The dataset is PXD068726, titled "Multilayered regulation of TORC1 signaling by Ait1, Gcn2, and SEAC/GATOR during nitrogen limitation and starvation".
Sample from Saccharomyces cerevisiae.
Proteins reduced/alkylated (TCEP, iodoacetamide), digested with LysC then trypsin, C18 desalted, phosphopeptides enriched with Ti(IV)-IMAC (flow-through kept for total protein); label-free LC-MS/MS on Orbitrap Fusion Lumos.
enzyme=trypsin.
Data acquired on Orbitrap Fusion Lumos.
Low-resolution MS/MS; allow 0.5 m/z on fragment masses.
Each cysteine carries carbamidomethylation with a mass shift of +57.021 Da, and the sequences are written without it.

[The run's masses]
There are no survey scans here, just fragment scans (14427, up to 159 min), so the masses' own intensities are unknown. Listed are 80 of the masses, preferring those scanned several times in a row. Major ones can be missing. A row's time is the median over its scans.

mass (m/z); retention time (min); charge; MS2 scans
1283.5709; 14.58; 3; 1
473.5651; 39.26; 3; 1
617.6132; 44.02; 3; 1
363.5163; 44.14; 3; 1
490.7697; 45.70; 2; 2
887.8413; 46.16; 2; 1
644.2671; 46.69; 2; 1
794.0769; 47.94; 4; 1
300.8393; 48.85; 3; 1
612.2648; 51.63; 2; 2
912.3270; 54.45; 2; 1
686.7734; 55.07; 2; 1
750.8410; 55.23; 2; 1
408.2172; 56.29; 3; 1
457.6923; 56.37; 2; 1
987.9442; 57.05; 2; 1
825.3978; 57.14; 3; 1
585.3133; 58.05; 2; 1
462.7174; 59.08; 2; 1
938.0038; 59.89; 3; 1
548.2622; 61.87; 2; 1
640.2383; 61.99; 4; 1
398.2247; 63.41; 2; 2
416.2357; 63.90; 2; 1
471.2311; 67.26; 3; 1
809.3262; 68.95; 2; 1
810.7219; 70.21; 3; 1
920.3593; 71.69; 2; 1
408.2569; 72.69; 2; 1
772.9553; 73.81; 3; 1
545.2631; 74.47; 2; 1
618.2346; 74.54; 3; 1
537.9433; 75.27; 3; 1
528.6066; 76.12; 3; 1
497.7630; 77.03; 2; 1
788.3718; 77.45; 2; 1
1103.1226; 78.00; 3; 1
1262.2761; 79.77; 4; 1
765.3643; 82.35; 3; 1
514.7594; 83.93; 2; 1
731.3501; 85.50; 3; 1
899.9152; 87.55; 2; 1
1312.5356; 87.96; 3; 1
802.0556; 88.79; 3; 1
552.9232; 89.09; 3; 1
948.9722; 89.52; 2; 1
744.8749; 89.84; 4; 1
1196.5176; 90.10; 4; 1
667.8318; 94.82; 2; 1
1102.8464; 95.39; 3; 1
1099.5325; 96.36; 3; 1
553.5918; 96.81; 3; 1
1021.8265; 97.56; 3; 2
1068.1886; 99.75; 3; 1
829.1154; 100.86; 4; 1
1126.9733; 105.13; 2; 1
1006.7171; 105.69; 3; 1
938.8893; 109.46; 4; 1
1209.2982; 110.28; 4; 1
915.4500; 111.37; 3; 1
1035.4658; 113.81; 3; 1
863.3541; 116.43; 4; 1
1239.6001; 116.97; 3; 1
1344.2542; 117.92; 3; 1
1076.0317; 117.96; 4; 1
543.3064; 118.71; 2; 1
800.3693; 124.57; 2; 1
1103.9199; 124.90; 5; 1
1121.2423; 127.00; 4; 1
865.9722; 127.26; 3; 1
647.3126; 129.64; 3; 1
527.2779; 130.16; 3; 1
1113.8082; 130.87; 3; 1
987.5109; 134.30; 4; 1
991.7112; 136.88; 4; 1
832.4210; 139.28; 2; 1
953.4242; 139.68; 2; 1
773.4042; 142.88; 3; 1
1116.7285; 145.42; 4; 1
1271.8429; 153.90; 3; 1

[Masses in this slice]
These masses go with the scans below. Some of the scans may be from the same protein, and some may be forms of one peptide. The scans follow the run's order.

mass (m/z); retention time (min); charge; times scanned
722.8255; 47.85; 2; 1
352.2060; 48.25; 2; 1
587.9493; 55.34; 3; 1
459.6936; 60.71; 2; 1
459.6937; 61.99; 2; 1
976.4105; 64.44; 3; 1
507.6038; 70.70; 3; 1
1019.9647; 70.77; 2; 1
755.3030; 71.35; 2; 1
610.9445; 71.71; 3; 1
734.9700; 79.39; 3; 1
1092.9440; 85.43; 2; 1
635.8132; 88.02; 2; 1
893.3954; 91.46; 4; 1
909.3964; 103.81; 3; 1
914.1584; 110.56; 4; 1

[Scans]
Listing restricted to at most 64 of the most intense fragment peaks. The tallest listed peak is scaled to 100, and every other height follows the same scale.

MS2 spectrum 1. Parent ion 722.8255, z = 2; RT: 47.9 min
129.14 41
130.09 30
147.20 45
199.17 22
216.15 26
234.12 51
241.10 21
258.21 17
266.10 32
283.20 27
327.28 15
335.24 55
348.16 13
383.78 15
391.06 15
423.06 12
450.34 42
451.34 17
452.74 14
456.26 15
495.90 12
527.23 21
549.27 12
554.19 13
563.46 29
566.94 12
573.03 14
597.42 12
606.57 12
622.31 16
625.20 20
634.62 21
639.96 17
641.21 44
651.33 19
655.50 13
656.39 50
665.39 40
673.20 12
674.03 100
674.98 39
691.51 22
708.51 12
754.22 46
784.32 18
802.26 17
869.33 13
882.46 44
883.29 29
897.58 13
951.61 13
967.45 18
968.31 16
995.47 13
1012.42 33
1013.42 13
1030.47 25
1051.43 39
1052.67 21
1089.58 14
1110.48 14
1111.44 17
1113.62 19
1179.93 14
Fragment annotation: 147.20 is y1 +K, 234.12 is y2 +S, 335.24 is y3 +T, 450.34 is y4 +D, 563.46 is y5 +I, 691.51 is y6 +Q, 258.21 is b2 +TR, 554.19 is b4 +S[+79.9663]E, 625.20 is b5 +A, 882.46 is b7 +EQ, 995.47 is b8 +I, 1110.48 is b9 +D, 129.14 is y1-H2O, 1089.58 is y10-H3PO4, 327.28 is b3-H3PO4, 456.26 is b4-H3PO4, 656.39 is b6-H3PO4, 897.58 is b8-H3PO4, 1113.62 is b10-H3PO4, 597.42 is a5 or b10-H2O^2+, 674.03 is p-H3PO4^2+, 451.34 is y4 isotope, 883.29 is b7 isotope
Peptide call: TRS[+79.9663]EAEQIDTSK 0.85; or T[+79.9663]RSEAEQIDTSK 0.10
Protein: Condensin complex subunit 3 (YCG1, Q06680)

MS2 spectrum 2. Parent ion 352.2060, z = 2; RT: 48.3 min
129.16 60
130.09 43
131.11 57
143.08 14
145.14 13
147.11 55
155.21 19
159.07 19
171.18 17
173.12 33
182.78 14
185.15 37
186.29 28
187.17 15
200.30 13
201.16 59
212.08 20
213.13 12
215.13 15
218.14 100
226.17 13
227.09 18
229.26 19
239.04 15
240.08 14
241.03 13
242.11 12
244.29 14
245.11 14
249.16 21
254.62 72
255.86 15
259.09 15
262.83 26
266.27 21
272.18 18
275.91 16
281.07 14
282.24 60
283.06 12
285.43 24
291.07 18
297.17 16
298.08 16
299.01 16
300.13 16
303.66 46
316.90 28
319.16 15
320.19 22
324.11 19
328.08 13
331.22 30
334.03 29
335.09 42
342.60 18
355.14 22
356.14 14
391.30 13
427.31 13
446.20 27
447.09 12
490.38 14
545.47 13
Fragment annotation: 147.11 is y1 +K, 218.14 is y2 +A, 331.22 is y3 +I, 446.20 is y4 +D, 545.47 is y5 +V, 159.07 is b2 +GT, 129.16 is y1-H2O, 355.14 is b4-H2O, 131.11 is a2
Peptide call: GTVDIAK 0.90
Protein: Orotidine 5'-phosphate decarboxylase (URA3, P03962)

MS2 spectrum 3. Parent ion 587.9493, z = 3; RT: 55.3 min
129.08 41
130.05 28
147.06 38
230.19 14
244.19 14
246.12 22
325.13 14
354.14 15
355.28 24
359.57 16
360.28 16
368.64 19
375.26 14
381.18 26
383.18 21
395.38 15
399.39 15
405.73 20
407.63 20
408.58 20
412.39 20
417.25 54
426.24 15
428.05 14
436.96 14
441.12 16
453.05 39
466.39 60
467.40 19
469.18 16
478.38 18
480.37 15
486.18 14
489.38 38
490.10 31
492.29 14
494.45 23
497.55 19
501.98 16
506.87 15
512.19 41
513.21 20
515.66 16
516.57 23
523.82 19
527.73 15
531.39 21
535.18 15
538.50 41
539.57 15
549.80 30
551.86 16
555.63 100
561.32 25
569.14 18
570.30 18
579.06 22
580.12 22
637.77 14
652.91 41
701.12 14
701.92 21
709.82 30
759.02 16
Fragment annotation: 147.06 is y1 +K, 246.12 is y2 +V, 489.38 is y4 +EN, 383.18 is b3 +RII, 512.19 is b4 +E, 325.13 is b5^2+ +H, 466.39 is b7^2+ +S[+79.9663]D, 515.66 is b8^2+ +V, 580.12 is b9^2+ +E, 701.92 is b11^2+ +NE, 759.02 is b12^2+ +N, 417.25 is b7-H3PO4^2+, 531.39 is b9-H3PO4^2+, 652.91 is b11-H3PO4^2+, 709.82 is b12-H3PO4^2+, 355.28 is a3, 129.08 is a1 or y1-H2O, 555.63 is p-H3PO4^3+
Peptide call: RIIEHS[+79.9663]DVENENVK 0.99
Protein: Ubiquitin carboxyl-terminal hydrolase 1 (UBP1, P25037)

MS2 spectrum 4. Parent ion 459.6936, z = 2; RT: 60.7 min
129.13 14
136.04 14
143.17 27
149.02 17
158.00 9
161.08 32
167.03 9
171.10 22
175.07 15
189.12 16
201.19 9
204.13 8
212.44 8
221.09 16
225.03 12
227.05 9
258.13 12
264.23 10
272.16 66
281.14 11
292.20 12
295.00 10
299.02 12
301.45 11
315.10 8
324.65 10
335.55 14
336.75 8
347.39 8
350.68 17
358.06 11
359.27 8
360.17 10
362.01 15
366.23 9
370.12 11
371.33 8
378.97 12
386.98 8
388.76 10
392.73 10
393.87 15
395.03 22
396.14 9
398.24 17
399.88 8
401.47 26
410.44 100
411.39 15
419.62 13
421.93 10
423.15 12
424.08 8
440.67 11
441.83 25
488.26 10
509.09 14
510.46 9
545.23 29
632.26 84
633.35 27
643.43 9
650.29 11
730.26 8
Fragment annotation: 175.07 is y1 +R, 272.16 is y2 +P, 643.43 is y5 +GFS[+79.9663], 730.26 is y6 +S, 189.12 is b2 +ST, 488.26 is y4-H3PO4, 545.23 is y5-H3PO4, 632.26 is y6-H3PO4, 171.10 is b2-H2O, 258.13 is b3-H2O, 315.10 is b4-H2O, 161.08 is a2, 410.44 is p-H3PO4^2+, 633.35 is y6-H3PO4 isotope
Peptide call: STSGFS[+79.9663]PR 0.90; or STS[+79.9663]GFSPR 0.05
Protein: Negative regulator of sporulation MDS3 (MDS3, P53094)

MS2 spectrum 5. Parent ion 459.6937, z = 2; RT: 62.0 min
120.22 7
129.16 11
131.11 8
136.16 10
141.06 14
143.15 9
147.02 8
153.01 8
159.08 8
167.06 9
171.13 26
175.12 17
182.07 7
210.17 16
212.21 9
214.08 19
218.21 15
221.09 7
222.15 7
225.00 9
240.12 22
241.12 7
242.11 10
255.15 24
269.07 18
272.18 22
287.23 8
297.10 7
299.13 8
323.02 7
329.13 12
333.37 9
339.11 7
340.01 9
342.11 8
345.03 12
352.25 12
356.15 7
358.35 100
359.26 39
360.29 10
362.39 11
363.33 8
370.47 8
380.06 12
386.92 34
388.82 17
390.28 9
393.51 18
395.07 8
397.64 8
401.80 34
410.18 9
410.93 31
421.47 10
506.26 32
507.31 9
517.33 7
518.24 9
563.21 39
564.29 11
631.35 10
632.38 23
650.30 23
Fragment annotation: 175.12 is y1 +R, 272.18 is y2 +P, 359.26 is y3 +S, 506.26 is y4 +F, 563.21 is y5 +G, 650.30 is y6 +S, 269.07 is b2 +S[+79.9663]T, 356.15 is b3 +S, 255.15 is y2-NH3, 171.13 is b2-H3PO4, 339.11 is b3-NH3, 395.07 is b4-H2O, 410.93 is p-H3PO4^2+, 120.22 is immonium F, 360.29 is y3 isotope, 507.31 is y4 isotope, 564.29 is y5 isotope
Peptide call: S[+79.9663]TSGFSPR 0.60; or ST[+79.9663]SGFSPR 0.40
Protein: Negative regulator of sporulation MDS3 (MDS3, P53094)

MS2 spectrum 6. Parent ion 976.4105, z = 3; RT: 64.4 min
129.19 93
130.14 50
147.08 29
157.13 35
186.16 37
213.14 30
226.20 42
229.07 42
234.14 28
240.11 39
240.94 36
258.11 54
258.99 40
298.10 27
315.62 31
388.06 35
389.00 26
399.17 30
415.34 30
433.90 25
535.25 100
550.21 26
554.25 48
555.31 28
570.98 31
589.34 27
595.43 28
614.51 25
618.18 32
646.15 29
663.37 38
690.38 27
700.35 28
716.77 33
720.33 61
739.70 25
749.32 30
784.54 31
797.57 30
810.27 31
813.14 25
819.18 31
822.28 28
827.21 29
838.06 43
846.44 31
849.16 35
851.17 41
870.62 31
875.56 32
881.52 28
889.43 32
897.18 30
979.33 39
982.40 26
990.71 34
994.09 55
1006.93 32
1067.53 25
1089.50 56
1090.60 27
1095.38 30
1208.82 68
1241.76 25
Fragment annotation: 147.08 is y1 +K, 535.25 is y4 +EQM, 663.37 is y5 +Q, 720.33 is y6 +G, 157.13 is b2 +GV, 129.19 is a2 or y1-H2O, 1208.82 is y20^2+ or y21-H3PO4^2+
Peptide call: GVQEPKES[+79.9663]QEQGEGEEQEEGQEQMK 0.90
Protein: Ubiquitin carboxyl-terminal hydrolase 1 (UBP1, P25037)

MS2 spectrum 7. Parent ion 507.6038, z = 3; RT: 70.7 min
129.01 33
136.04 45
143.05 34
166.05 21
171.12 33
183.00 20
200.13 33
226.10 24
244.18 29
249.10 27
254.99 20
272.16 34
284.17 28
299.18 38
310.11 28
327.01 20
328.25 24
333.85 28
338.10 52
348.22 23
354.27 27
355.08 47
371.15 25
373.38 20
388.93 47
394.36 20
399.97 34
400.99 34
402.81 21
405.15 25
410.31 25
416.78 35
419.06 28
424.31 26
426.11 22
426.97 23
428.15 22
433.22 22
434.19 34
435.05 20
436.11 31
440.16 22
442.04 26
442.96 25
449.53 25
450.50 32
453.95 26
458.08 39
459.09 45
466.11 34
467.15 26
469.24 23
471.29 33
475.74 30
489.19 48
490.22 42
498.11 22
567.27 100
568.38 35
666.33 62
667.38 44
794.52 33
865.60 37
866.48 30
Fragment annotation: 272.16 is y2 +PR, 466.11 is y4 +GH, 567.27 is y5 +T, 284.17 is y5^2+, 666.33 is y6 +V, 333.85 is y6^2+, 794.52 is y7 +Q, 865.60 is y8 +A, 433.22 is y8^2+, 244.18 is b2 +EN, 226.10 is b2-H2O, 568.38 is y5 isotope
Peptide call: ENELAVAQVTGHPR 0.99
Protein: L-2-aminoadipate reductase (LYS2, P07702)

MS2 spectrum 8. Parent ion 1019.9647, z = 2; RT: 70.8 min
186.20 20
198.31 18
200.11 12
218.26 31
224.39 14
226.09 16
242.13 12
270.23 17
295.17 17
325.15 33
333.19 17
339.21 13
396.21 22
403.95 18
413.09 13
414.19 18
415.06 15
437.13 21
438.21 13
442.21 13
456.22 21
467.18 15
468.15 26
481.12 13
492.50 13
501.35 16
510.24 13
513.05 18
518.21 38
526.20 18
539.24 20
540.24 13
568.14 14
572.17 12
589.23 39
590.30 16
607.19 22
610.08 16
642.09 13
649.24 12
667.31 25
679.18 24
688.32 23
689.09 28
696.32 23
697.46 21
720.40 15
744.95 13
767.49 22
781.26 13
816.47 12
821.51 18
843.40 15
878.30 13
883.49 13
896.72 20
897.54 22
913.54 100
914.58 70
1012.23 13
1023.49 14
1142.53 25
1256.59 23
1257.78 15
Fragment annotation: 218.26 is y2 +AK, 333.19 is y3 +D, 518.21 is y5 +NA, 589.23 is y6 +A, 688.32 is y7 +V, 816.47 is y8 +Q, 913.54 is y9 +P, 1142.53 is y11 +TQ, 1256.59 is y12 +N, 200.11 is y2-H2O, 1023.49 is y10-H2O, 437.13 is b4-H2O, 590.30 is y6 isotope, 914.58 is y9 isotope, 1257.78 is y12 isotope
Peptide call: TS[+79.9663]VSEAQNTQPQVANADAK 0.50; or TSVS[+79.9663]EAQNTQPQVANADAK 0.35; or T[+79.9663]SVSEAQNTQPQVANADAK 0.15
Protein: Negative regulator of sporulation MDS3 (MDS3, P53094)

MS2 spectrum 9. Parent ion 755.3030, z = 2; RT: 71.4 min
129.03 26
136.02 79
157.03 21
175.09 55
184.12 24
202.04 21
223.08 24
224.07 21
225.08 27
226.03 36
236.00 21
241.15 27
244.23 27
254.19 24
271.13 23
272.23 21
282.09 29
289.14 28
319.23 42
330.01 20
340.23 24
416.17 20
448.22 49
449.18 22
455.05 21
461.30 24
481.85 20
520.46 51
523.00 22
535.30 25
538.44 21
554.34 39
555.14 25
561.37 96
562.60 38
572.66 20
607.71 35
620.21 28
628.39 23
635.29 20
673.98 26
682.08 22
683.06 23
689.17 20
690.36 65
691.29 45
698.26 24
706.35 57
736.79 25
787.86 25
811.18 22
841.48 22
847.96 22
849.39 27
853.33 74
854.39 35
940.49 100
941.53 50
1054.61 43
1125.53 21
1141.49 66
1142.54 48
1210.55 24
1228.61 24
Fragment annotation: 175.09 is y1 +R, 319.23 is y3 +SG, 448.22 is y4 +E, 561.37 is y5 +L, 690.36 is y6 +E, 853.33 is y7 +Y, 940.49 is y8 +S, 1054.61 is y9 +N, 1141.49 is y10 +S, 1228.61 is y11 +S, 282.09 is b2 +S[+79.9663]N, 1210.55 is y11-H2O, 184.12 is b2-H3PO4, 271.13 is b3-H3PO4, 254.19 is a2, 706.35 is p-H3PO4^2+, 136.02 is immonium Y, 854.39 is y7 isotope, 941.53 is y8 isotope, 1142.54 is y10 isotope
Peptide call: S[+79.9663]NSSNSYELESGR 0.70; or SNSS[+79.9663]NSYELESGR 0.15; or SNS[+79.9663]SNSYELESGR 0.15
Protein: Low-affinity glucose transporter HXT1 (HXT1, P32465)

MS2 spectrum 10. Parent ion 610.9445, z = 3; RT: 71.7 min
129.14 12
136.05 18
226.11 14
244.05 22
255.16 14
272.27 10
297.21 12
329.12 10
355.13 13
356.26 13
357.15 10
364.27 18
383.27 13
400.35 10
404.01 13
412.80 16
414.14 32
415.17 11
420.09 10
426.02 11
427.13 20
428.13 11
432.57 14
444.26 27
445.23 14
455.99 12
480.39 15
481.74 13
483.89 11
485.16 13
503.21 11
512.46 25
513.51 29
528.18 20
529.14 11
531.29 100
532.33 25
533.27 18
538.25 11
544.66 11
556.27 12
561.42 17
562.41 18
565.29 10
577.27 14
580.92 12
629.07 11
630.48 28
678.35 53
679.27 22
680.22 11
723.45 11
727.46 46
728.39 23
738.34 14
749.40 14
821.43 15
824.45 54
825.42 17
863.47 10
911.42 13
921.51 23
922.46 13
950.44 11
Fragment annotation: 272.27 is y2 +PR, 444.26 is y4 +AT, 531.29 is y5 +S, 678.35 is y6 +F, 749.40 is y7 +A, 863.47 is y8 +N, 244.05 is b2 +RS, 577.27 is b10^2+, 255.16 is y2-NH3, 226.11 is b2-H2O, 414.14 is b4-H2O, 129.14 is a1, 415.17 is b4-H2O isotope, 532.33 is y5 isotope, 679.27 is y6 isotope
Peptide call: RSSTPET[+79.9663]ENAFSATPR 0.35; or RSST[+79.9663]PETENAFSATPR 0.30; or RSS[+79.9663]TPETENAFSATPR 0.15; or RS[+79.9663]STPETENAFSATPR 0.15
Protein: Negative regulator of sporulation MDS3 (MDS3, P53094)

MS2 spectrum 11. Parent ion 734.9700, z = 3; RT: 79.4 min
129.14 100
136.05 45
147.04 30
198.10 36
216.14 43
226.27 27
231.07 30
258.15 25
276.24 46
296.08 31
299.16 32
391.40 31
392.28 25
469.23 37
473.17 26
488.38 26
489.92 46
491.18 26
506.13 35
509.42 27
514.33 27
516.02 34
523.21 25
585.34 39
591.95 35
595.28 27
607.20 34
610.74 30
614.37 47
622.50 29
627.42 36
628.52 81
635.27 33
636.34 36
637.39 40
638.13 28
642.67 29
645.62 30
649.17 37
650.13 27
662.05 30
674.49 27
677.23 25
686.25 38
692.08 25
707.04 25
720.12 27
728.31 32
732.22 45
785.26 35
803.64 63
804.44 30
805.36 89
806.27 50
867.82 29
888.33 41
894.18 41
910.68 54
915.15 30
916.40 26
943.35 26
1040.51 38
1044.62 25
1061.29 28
Fragment annotation: 147.04 is y1 +K, 276.24 is y2 +E, 391.40 is y3 +D, 506.13 is y4 +D, 635.27 is y5 +E, 915.15 is y15^2+, 732.22 is b6, 1044.62 is b9 +AIQ, 523.21 is b9^2+, 720.12 is b12^2+ +S[+79.9663]NN, 129.14 is y1-H2O, 258.15 is y2-H2O, 595.28 is y10-H3PO4^2+, 473.17 is b4-NH3, 614.37 is b11-H3PO4^2+, 785.26 is b13^2+ or b7-H2O
Peptide call: MKDDLEAIQS[+79.9663]NNEEDDEK 0.99
Protein: Ubiquitin carboxyl-terminal hydrolase 1 (UBP1, P25037)

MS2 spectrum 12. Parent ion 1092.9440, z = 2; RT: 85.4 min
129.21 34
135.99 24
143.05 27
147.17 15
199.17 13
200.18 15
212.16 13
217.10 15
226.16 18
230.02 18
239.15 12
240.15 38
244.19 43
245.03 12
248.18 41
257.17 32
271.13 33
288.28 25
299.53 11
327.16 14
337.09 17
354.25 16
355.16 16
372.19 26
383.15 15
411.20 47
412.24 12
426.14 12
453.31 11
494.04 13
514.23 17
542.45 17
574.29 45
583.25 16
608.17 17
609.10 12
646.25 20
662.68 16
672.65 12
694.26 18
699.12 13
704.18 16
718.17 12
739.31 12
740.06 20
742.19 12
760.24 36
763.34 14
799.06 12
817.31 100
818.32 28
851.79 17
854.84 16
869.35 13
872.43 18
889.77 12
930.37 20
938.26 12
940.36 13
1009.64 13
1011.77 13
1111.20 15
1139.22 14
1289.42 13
Fragment annotation: 147.17 is y1 +K, 248.18 is y2 +T, 411.20 is y3 +Y, 574.29 is y4 +Y, 760.24 is y6 +GE, 817.31 is y7 +G, 930.37 is y8 +I, 143.05 is b2 +AA, 271.13 is b3 +Q, 514.23 is b5 +QD, 129.21 is y1-H2O, 583.25 is b6-H2O, 869.35 is a8, 135.99 is immonium Y, 412.24 is y3 isotope, 818.32 is y7 isotope
Peptide call: AAQQDSS[+79.9663]EDENIGGEYYTK 0.50; or AAQQDS[+79.9663]SEDENIGGEYYTK 0.45
Protein: Ubiquitin carboxyl-terminal hydrolase 1 (UBP1, P25037)

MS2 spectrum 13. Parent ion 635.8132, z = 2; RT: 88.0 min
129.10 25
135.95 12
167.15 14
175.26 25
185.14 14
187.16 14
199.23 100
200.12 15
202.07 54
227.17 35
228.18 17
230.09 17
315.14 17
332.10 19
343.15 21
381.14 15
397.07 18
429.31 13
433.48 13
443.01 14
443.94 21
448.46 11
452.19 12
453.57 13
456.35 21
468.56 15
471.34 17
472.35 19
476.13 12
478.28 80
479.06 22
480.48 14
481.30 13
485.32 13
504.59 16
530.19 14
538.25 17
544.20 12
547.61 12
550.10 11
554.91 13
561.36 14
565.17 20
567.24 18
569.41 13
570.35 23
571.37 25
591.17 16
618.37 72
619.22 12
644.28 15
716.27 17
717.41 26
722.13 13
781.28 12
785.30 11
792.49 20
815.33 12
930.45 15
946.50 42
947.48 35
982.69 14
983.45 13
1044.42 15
Fragment annotation: 381.14 is y3 +YAK, 478.28 is y4 +P, 716.27 is y6 +GT[+79.9663], 815.33 is y7 +V, 930.45 is y8 +D, 1044.42 is y9 +N, 227.17 is b2 +IL, 456.35 is b4 +ND, 129.10 is y1-H2O, 561.36 is y5-H3PO4, 618.37 is y6-H3PO4, 717.41 is y7-H3PO4, 946.50 is y9-H3PO4, 538.25 is b5-NH3, 792.49 is b8-H3PO4, 199.23 is a2, 135.95 is immonium Y, 619.22 is y6-H3PO4 isotope
Peptide call: ILNDVGT[+79.9663]PYAK 0.99
Protein: Nuclear division defective protein 1 (NDD1, Q08887)

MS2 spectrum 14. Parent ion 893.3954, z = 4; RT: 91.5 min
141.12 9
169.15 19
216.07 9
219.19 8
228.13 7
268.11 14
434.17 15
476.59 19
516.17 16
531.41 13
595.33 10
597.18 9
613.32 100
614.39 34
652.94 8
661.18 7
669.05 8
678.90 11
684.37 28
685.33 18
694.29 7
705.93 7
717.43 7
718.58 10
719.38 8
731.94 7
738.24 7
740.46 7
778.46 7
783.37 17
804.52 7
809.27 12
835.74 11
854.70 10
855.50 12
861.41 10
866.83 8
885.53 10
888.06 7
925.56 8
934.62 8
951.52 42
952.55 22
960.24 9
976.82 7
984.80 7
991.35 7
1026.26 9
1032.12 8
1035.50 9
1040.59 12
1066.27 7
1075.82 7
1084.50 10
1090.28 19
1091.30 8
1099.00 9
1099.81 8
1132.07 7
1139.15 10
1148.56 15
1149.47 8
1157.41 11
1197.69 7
Fragment annotation: 516.17 is y5, 613.32 is y6 +P, 684.37 is y7 +A, 783.37 is y8 +V, 951.52 is y10 +PA, 219.19 is b2 +AM[+15.9949], 434.17 is b4 +NT, 595.33 is y6-H2O, 1157.41 is b11-H3PO4, 652.94 is b12-H3PO4^2+, 835.74 is b15-H3PO4^2+, 1040.59 is b18-H3PO4^2+, 1197.69 is b21-H3PO4^2+, 614.39 is y6 isotope, 952.55 is y10 isotope
Peptide call: AM[+15.9949]NTPEGKNES[+79.9663]FHDNLS[+79.9663]ESQVQPAVAPPNTGK 0.35; or AM[+15.9949]NTPEGKNES[+79.9663]FHDNLSES[+79.9663]QVQPAVAPPNTGK 0.30; or AM[+15.9949]NTPEGKNESFHDNLS[+79.9663]ES[+79.9663]QVQPAVAPPNTGK 0.20; or AM[+15.9949]NT[+79.9663]PEGKNESFHDNLS[+79.9663]ESQVQPAVAPPNTGK 0.05
Protein: Low-affinity glucose transporter HXT1 (HXT1, P32465)

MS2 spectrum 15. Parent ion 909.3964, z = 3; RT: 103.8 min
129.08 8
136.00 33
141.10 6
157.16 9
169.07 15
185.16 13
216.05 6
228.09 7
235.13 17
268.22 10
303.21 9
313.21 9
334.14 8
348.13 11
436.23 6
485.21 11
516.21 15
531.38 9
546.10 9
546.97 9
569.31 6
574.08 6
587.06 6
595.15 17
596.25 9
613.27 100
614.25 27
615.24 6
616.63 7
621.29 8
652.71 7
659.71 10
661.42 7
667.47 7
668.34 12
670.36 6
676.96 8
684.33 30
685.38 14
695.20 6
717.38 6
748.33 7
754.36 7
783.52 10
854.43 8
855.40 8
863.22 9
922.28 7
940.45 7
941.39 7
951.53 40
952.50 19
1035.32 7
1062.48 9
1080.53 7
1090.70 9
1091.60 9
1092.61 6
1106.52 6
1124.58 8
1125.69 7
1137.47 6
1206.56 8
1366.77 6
Fragment annotation: 516.21 is y5, 613.27 is y6 +P, 684.33 is y7 +A, 783.52 is y8 +V, 854.43 is y9 +A, 951.53 is y10 +P, 615.24 is b5, 129.08 is y1-H2O, 1062.48 is y11-NH3, 216.05 is a2, 614.25 is y6 isotope, 685.38 is y7 isotope, 952.50 is y10 isotope
Peptide call: NESFHDNLS[+79.9663]ES[+79.9663]QVQPAVAPPNTGK 0.40; or NES[+79.9663]FHDNLSES[+79.9663]QVQPAVAPPNTGK 0.30; or NES[+79.9663]FHDNLS[+79.9663]ESQVQPAVAPPNTGK 0.20
Protein: Low-affinity glucose transporter HXT1 (HXT1, P32465)

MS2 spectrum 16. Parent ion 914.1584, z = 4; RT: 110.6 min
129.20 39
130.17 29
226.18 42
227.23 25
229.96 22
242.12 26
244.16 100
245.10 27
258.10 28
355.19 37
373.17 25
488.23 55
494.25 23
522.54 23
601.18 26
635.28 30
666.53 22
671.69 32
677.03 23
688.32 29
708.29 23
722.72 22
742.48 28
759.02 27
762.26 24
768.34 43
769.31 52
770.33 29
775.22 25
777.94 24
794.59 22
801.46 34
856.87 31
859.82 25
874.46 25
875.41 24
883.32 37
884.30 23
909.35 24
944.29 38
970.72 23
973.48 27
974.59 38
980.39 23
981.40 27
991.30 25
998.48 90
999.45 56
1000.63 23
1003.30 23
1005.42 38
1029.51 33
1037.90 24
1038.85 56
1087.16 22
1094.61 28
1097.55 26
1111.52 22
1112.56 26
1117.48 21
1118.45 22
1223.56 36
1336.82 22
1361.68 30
Fragment annotation: 244.16 is y2 +PK, 373.17 is y3 +E, 488.23 is y4 +D, 601.18 is y5 +L, 768.34 is y6 +S[+79.9663], 981.40 is y8 +NV, 775.22 is b6, 874.46 is b7 +V, 1003.30 is b8 +E, 1117.48 is b9 +N, 794.59 is b13^2+, 909.35 is b15^2+ +DN, 973.48 is b16^2+ +E, 1037.90 is b17^2+ +E, 129.20 is y1-H2O, 226.18 is y2-H2O, 769.31 is y7-H3PO4, 883.32 is y8-H3PO4, 998.48 is y9-H3PO4, 1111.52 is y10-H3PO4, 1361.68 is b12-H3PO4, 859.82 is b15-H3PO4^2+, 1094.61 is b18^2+ or b27^3+, 770.33 is y7-H3PO4 isotope, 884.30 is y8-H3PO4 isotope, 999.45 is y9-H3PO4 isotope
Peptide call: IIEHS[+79.9663]DVENENVKDNEELQEIDNVS[+79.9663]LDEPK 0.99
Protein: Ubiquitin carboxyl-terminal hydrolase 1 (UBP1, P25037)

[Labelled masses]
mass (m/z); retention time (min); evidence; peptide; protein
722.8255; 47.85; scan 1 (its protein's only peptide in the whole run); TRS[+79.9663]EAEQIDTSK (site uncertain); YCG1 (rests on one peptide)
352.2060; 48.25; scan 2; GTVDIAK; URA3
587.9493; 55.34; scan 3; RIIEHS[+79.9663]DVENENVK; UBP1
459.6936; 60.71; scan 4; STSGFS[+79.9663]PR (site uncertain); MDS3
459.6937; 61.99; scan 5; S[+79.9663]TSGFSPR (site uncertain); MDS3
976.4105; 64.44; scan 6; GVQEPKES[+79.9663]QEQGEGEEQEEGQEQMK; UBP1
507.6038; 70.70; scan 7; ENELAVAQVTGHPR; LYS2
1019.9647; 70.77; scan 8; TS[+79.9663]VSEAQNTQPQVANADAK (site uncertain); MDS3
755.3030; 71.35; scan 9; S[+79.9663]NSSNSYELESGR (site uncertain); HXT1
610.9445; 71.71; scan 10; RSSTPET[+79.9663]ENAFSATPR (site uncertain); MDS3
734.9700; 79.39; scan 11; MKDDLEAIQS[+79.9663]NNEEDDEK; UBP1
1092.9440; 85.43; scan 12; AAQQDSS[+79.9663]EDENIGGEYYTK (site uncertain); UBP1
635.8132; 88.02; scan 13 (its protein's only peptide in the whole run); ILNDVGT[+79.9663]PYAK; NDD1 (rests on one peptide)
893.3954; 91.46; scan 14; AM[+15.9949]NTPEGKNES[+79.9663]FHDNLS[+79.9663]ESQVQPAVAPPNTGK (site uncertain); HXT1
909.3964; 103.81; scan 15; NESFHDNLS[+79.9663]ES[+79.9663]QVQPAVAPPNTGK (site uncertain); HXT1
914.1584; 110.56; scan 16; IIEHS[+79.9663]DVENENVKDNEELQEIDNVS[+79.9663]LDEPK; UBP1

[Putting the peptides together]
- Scans 3, 6, 11, 12 and 16: 5 peptides of Ubiquitin carboxyl-terminal hydrolase 1 (UBP1, P25037). These scans cover residues 525-543, 613-643, 746-763 and 769-793 of its 809 residues.
- Scans 4, 5, 8 and 10: 3 peptides of Negative regulator of sporulation MDS3 (MDS3, P53094). These scans cover residues 636-654, 917-932 and 1202-1209 of its 1487 residues.
- Scans 9, 14 and 15: 3 peptides of Low-affinity glucose transporter HXT1 (HXT1, P32465). These scans cover residues 13-25 and 28-59 of its 570 residues.